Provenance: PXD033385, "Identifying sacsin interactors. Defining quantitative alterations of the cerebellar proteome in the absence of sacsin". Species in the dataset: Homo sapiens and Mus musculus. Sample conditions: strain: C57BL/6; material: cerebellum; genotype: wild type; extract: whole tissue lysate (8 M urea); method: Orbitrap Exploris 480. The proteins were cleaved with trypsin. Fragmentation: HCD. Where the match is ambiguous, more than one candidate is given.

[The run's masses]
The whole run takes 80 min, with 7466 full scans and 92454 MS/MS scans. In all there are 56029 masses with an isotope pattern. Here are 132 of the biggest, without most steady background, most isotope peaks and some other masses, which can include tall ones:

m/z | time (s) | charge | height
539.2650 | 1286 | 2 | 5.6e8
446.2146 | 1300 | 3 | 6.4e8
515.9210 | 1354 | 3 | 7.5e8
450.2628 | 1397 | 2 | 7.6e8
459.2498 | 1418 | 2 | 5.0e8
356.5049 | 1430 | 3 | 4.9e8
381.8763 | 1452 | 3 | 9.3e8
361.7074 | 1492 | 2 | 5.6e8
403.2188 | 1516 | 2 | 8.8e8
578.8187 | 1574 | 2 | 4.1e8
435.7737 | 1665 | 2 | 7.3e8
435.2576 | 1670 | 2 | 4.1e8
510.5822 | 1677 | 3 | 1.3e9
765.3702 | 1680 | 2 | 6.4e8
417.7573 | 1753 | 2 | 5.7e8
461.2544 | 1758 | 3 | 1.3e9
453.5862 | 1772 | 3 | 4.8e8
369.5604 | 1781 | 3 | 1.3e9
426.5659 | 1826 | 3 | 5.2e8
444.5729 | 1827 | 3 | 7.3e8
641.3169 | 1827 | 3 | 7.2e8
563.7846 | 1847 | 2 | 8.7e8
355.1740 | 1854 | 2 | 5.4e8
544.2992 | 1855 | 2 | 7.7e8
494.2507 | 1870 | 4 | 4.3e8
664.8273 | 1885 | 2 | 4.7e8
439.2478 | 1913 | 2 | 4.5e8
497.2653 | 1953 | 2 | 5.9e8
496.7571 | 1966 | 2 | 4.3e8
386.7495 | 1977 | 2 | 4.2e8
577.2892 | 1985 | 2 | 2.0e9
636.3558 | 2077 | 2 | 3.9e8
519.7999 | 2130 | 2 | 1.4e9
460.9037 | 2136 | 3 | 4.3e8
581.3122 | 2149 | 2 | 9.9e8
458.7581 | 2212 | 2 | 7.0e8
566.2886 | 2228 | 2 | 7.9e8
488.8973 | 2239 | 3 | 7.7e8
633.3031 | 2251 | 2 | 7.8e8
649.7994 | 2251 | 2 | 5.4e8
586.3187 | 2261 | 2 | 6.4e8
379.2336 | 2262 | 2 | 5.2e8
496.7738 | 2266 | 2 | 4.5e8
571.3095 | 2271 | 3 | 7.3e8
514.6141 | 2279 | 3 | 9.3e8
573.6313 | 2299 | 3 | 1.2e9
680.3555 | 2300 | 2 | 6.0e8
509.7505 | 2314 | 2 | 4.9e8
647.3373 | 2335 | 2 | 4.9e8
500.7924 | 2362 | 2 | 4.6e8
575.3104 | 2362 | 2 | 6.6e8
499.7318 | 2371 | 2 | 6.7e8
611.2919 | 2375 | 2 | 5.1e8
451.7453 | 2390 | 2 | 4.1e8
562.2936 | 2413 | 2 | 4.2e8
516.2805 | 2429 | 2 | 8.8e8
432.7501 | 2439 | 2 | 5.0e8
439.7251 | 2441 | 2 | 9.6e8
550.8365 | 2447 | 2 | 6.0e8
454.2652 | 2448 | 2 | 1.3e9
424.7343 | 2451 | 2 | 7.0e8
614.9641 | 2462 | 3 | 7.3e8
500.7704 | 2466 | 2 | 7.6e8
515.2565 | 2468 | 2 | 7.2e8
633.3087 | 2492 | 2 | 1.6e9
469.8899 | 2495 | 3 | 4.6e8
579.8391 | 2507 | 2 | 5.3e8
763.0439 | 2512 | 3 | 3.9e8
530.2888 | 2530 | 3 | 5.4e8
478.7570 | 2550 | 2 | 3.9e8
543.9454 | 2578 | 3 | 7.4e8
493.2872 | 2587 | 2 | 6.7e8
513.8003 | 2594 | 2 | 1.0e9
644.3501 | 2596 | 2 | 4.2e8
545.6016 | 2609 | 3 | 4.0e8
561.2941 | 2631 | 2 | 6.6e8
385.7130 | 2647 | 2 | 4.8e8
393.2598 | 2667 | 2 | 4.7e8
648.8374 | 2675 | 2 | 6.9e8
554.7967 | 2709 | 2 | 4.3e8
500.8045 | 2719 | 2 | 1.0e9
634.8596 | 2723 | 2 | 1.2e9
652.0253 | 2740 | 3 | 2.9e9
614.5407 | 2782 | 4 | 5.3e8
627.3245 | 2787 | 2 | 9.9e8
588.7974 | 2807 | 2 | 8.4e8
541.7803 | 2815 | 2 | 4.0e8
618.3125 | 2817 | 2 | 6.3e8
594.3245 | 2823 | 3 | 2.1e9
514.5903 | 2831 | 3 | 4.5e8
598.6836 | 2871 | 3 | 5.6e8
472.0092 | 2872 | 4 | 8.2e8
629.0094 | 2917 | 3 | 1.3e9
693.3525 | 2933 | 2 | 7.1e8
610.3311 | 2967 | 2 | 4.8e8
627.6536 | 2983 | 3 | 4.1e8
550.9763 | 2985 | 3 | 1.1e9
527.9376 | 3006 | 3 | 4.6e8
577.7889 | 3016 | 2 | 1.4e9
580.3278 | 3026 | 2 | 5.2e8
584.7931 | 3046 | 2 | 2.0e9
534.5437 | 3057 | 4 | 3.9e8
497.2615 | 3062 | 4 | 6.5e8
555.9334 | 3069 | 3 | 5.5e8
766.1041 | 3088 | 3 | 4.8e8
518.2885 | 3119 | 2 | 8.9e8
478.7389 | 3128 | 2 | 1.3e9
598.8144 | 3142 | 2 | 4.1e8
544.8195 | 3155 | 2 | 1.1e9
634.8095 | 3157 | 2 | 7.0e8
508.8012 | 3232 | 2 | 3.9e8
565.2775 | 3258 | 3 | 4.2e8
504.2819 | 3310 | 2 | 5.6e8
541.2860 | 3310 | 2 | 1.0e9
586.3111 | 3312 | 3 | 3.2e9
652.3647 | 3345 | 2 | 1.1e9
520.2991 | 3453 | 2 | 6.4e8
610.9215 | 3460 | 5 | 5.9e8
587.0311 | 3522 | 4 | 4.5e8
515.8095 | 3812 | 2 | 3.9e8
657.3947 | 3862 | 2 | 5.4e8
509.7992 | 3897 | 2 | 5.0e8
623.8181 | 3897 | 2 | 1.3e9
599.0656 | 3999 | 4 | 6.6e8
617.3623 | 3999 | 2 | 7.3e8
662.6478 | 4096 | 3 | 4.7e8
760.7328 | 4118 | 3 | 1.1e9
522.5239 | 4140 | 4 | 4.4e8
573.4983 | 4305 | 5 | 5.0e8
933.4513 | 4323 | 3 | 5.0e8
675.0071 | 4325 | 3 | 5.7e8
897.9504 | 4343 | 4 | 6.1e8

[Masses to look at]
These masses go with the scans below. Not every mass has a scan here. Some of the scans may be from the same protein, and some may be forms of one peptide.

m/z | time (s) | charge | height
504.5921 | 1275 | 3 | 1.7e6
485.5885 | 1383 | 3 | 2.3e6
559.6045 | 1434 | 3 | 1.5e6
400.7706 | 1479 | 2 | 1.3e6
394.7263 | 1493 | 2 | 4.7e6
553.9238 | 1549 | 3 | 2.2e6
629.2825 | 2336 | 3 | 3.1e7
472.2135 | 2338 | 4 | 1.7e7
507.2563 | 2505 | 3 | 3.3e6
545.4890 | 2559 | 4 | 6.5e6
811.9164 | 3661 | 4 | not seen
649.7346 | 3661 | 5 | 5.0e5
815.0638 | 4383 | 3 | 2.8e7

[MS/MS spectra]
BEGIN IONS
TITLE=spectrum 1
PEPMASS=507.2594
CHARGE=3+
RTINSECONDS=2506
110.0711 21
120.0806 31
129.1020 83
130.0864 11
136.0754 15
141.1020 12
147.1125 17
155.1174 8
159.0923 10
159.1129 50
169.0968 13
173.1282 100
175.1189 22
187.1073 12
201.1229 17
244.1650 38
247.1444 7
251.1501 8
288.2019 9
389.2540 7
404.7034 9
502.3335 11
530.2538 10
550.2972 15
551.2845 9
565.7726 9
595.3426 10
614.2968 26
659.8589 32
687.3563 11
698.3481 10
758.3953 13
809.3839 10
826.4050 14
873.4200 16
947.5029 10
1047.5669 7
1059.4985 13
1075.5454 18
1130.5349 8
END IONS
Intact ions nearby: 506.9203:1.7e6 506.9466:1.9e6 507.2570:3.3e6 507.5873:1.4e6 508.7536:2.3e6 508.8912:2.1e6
Assignment: no peptide assigned

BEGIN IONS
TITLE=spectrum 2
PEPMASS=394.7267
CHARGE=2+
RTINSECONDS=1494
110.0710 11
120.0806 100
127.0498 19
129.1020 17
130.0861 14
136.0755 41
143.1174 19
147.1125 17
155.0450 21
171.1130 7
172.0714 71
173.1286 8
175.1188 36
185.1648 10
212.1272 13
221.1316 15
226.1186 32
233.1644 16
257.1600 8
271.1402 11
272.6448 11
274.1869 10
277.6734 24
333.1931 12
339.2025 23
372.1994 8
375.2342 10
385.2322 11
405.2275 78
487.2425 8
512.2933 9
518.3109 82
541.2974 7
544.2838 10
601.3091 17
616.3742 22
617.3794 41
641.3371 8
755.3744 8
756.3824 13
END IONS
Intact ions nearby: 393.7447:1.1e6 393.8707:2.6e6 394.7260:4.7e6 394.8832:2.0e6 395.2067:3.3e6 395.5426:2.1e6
Assignment: GNVIMVR
Certainty: 0.99
From: Ankyrin-1 (Ank1, Q02357)
Matched peaks:
155.0450 → b2-NH3+
172.0714 → b2+
175.1188 → y1+
257.1600 → y2-NH3+
271.1402 → b3+
274.1869 → y2+
405.2275 → y3+
518.3109 → y4+
617.3794 → y5+
Probably co-isolated: FLYNEHTVR (3+), giving y3+ 375.2342, y4+ 512.2933, y5+ 641.3371, y6+ 755.3744

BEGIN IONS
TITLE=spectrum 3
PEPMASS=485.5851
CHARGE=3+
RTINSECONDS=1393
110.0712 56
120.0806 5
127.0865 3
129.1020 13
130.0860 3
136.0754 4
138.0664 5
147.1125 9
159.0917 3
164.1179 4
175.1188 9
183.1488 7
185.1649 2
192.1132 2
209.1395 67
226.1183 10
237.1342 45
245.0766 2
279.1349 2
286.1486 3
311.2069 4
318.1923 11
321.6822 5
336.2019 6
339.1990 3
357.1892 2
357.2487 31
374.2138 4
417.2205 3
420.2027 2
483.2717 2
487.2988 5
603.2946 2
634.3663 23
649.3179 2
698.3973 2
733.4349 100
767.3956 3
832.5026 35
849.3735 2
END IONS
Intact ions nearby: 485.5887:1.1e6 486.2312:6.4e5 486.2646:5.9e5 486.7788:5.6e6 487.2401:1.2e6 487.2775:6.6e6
Assignment: TKDELTPLHCAAR
Certainty: 0.50
From: Ankyrin-1 (Ank1, Q02357), if the peptide is right
Matched peaks:
110.0712 → immonium H
175.1188 → y1+
279.1349 → y5++
420.2027 → y4+
767.3956 → y7+

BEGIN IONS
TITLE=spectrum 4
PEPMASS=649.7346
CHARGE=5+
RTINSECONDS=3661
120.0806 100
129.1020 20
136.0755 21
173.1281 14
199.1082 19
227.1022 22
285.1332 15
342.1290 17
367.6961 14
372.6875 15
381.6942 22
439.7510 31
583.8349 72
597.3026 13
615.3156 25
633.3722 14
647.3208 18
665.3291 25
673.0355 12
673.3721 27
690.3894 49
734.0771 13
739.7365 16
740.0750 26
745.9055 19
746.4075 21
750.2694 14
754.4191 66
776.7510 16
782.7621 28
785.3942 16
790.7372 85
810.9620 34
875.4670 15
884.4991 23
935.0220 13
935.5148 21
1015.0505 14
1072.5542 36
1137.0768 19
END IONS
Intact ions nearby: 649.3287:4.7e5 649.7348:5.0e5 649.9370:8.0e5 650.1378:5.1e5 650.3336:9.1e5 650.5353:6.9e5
Assignment: EKPYFPIPEDC(cam)TFIQNVPLEDRVRGPK
Certainty: 0.99
From: Heterogeneous nuclear ribonucleoprotein U (Hnrnpu, Q8VEK3)
Matched peaks:
120.0806 → immonium F
129.1020 → y1-H2O+
136.0755 → immonium Y
199.1082 → int PE-CO
227.1022 → int PE
342.1290 → int PED
372.6875 → b6-H2O++
381.6942 → b6++
583.8349 → y10++
633.3722 → y11++
647.3208 → b5-H2O+
665.3291 → b5+
690.3894 → y12++
745.9055 → y13-NH3++
746.4075 → y13-NH3++ iso1
754.4191 → y13++
790.7372 → y20+++
810.9620 → y14++
875.4670 → b7+
884.4991 → y15++
935.0220 → y16++
1015.0505 → y17++
1072.5542 → y18++
1137.0768 → y19++

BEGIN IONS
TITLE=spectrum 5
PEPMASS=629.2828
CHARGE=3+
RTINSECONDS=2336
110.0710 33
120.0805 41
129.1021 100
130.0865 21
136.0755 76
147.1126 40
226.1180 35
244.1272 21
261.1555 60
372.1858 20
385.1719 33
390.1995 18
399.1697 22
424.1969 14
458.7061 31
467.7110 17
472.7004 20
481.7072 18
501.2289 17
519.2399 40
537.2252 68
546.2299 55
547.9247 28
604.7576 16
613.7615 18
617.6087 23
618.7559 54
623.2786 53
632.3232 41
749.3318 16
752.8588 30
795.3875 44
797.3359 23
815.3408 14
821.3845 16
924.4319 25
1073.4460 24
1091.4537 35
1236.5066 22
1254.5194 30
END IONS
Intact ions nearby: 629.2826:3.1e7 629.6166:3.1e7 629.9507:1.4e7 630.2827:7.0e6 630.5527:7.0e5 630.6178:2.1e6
Assignment: EDHGRGYFEYIEENK
Certainty: 0.99
From: Heterogeneous nuclear ribonucleoprotein U (Hnrnpu, Q8VEK3)
Matched peaks:
110.0710 → immonium H
120.0805 → immonium F
129.1021 → y1-H2O+
130.0865 → y1-NH3+
136.0755 → immonium Y
147.1126 → y1+
244.1272 → y2-NH3+
261.1555 → y2+
372.1858 → y3-H2O+
390.1995 → y3+
399.1697 → b7-H2O++
472.7004 → b8-H2O++
481.7072 → b8++
501.2289 → y4-H2O+
519.2399 → y4+
537.2252 → b9-H2O++
546.2299 → b9++
547.9247 → y13+++
618.7559 → b10-H2O++
623.2786 → precursor-H2O+++
632.3232 → y5+
752.8588 → y12++
795.3875 → y6+
797.3359 → b7-H2O+
815.3408 → b7+
821.3845 → y13++
924.4319 → y7+
1073.4460 → b9-H2O+
1091.4537 → b9+
1236.5066 → b10-H2O+
1254.5194 → b10+

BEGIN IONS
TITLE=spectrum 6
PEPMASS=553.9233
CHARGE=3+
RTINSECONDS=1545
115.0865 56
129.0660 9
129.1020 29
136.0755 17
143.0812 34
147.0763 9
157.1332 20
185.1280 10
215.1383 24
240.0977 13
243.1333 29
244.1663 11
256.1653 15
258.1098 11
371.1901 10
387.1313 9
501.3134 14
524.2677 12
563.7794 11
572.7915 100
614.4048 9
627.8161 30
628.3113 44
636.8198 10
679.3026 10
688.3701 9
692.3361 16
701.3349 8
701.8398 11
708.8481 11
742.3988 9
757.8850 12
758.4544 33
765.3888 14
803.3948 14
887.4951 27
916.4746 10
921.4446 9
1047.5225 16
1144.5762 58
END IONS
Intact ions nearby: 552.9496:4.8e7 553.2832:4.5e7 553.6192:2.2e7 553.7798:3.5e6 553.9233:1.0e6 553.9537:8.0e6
Assignment: unknown

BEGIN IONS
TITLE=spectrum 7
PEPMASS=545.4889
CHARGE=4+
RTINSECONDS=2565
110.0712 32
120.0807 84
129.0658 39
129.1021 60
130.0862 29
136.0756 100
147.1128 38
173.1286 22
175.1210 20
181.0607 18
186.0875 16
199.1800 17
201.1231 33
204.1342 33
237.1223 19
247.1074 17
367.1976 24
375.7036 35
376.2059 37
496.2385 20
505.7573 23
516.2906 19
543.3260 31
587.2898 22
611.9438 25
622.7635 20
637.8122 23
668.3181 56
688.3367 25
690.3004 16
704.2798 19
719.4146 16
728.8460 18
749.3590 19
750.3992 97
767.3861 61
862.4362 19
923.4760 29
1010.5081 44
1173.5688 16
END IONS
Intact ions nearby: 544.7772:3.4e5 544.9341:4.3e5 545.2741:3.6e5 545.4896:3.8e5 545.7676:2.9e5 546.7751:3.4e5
Assignment: (pyro)-EDTEEHHLRDYFEEYGK
Certainty: 0.35
From: Heterogeneous nuclear ribonucleoproteins A2/B1 (Hnrnpa2b1, O88569), if the peptide is right
Matched peaks:
110.0712 → immonium H
120.0807 → immonium F
129.1021 → y1-H2O+
130.0862 → y1-NH3+
136.0756 → immonium Y
147.1128 → y1+
204.1342 → y2+
367.1976 → y3+
496.2385 → y4+
622.7635 → b10++
728.8460 → y11++

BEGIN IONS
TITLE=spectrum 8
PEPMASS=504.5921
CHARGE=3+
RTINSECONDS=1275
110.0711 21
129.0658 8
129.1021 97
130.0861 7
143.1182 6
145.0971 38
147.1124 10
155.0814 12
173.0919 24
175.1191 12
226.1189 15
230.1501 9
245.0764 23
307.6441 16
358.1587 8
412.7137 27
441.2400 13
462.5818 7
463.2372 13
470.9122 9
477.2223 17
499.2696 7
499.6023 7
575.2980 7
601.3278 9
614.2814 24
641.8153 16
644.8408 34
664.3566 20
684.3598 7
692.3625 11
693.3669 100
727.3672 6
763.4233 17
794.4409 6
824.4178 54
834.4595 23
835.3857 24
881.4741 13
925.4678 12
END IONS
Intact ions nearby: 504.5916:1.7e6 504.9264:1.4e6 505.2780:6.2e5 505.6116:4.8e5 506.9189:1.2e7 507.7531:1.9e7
Assignment: TKDELTPLHC(cam)AAR
Certainty: 0.99
From: Ankyrin-1 (Ank1, Q02357)
Matched peaks:
110.0711 → immonium H
173.0919 → b3++
175.1191 → y1+
230.1501 → b2+
307.6441 → y5++
358.1587 → int DEL
412.7137 → y7++
463.2372 → y8++
470.9122 → y12+++
477.2223 → y4+
575.2980 → y10-H2O++
614.2814 → y5+
641.8153 → y11++
727.3672 → y6+
824.4178 → y7+
925.4678 → y8+

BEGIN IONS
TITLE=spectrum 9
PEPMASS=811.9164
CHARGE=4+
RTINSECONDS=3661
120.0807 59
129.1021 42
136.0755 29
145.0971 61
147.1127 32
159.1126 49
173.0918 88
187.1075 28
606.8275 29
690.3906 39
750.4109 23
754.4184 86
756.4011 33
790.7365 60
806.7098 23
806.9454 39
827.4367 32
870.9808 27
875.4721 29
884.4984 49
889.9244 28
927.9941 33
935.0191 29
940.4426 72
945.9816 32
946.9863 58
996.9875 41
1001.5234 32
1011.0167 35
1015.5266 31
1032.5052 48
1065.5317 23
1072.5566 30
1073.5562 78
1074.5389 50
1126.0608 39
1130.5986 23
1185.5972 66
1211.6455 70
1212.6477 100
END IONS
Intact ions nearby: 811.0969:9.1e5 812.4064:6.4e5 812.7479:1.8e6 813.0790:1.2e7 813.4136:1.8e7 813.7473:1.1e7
The same neutral mass as scan 4, in a different charge state and at about the same time. Recurring here: that scan's b7+, y12++, y13++, y15++, y16++, y18++ and y20+++.
Assignment: EKPYFPIPEDC(cam)TFIQNVPLEDRVRGPK
Certainty: 0.90
From: Heterogeneous nuclear ribonucleoprotein U (Hnrnpu, Q8VEK3)
Matched peaks:
120.0807 → immonium F
129.1021 → y1-H2O+
136.0755 → immonium Y
147.1127 → y1+
690.3906 → y12++
754.4184 → y13++
790.7365 → y20+++
875.4721 → b7+
884.4984 → y15++
935.0191 → y16++
1072.5566 → y18++
1185.5972 → y20++

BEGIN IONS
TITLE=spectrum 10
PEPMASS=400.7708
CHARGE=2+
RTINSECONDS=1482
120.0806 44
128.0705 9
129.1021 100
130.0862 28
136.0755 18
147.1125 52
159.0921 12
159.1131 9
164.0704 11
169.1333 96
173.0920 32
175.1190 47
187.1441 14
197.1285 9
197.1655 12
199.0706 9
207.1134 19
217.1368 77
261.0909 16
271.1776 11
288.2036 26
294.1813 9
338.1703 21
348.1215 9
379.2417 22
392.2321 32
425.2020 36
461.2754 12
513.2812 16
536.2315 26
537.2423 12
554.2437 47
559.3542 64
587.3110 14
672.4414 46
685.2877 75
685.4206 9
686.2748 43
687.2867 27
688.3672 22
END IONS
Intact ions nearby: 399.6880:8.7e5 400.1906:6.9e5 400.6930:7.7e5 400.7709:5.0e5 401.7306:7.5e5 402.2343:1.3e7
Assignment: none found

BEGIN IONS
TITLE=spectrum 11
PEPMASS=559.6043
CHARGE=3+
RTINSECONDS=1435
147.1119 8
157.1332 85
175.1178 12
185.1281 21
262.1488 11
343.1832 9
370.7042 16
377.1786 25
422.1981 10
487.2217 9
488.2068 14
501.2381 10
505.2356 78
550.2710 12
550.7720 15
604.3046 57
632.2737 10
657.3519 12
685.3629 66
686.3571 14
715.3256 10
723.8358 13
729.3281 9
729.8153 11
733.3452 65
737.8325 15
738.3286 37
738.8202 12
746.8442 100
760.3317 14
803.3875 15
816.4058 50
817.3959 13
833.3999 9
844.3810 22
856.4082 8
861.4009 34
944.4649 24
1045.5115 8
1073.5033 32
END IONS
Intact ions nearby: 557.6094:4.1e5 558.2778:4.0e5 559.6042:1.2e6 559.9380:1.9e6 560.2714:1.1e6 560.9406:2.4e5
Assignment: ALSRQEMQEVQS(fo)SR
Certainty: 0.75
Other contenders: ALSRQEMQEVQSS(fo)R - 0.15
Same sequence; the site is what is uncertain.
From: Heterogeneous nuclear ribonucleoproteins A2/B1 (Hnrnpa2b1, O88569)
Matched peaks for the leading candidate:
157.1332 → a2+
175.1178 → y1+
185.1281 → b2+
262.1488 → y2+
343.1832 → b6++
377.1786 → y3+
422.1981 → y7-H2O++
487.2217 → y4-H2O+
488.2068 → y4-NH3+
501.2381 → int SRQE
505.2356 → y4+
604.3046 → y5+
685.3629 → b6+
715.3256 → y6-H2O+
733.3452 → y6+
737.8325 → y12-H2O++
738.3286 → y12-NH3++
746.8442 → y12++
803.3875 → y13++
816.4058 → b7+
844.3810 → y7-NH3+
861.4009 → y7+
944.4649 → b8+
1045.5115 → a9+
1073.5033 → b9+

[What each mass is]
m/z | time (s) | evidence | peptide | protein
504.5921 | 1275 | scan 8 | TKDELTPLHC(cam)AAR | Ank1
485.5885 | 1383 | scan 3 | TKDELTPLHCAAR (only a guess) | Ank1, if the peptide is right
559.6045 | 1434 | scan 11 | ALSRQEMQEVQS(fo)SR (site uncertain) | Hnrnpa2b1
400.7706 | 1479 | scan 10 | unknown | -
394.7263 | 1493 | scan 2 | GNVIMVR | Ank1
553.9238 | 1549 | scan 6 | unknown | -
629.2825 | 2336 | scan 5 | EDHGRGYFEYIEENK | Hnrnpu
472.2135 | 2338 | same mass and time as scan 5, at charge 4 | EDHGRGYFEYIEENK | Hnrnpu
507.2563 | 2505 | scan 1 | unknown | -
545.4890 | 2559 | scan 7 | (pyro)-EDTEEHHLRDYFEEYGK (only a guess) | Hnrnpa2b1, if the peptide is right
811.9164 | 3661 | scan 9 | EKPYFPIPEDC(cam)TFIQNVPLEDRVRGPK | Hnrnpu
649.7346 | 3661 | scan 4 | EKPYFPIPEDC(cam)TFIQNVPLEDRVRGPK | Hnrnpu
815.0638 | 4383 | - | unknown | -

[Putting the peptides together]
- Scans 2 and 8: 2 peptides of Ankyrin-1 (Ank1, Q02357). These scans cover residues 246-252 and 265-277 of its 1862 residues. Scan 3 may belong here too.
- Scans 4, 5 and 9: 2 peptides of Heterogeneous nuclear ribonucleoprotein U (Hnrnpu, Q8VEK3). These scans cover residues 227-241 and 439-465 of its 800 residues.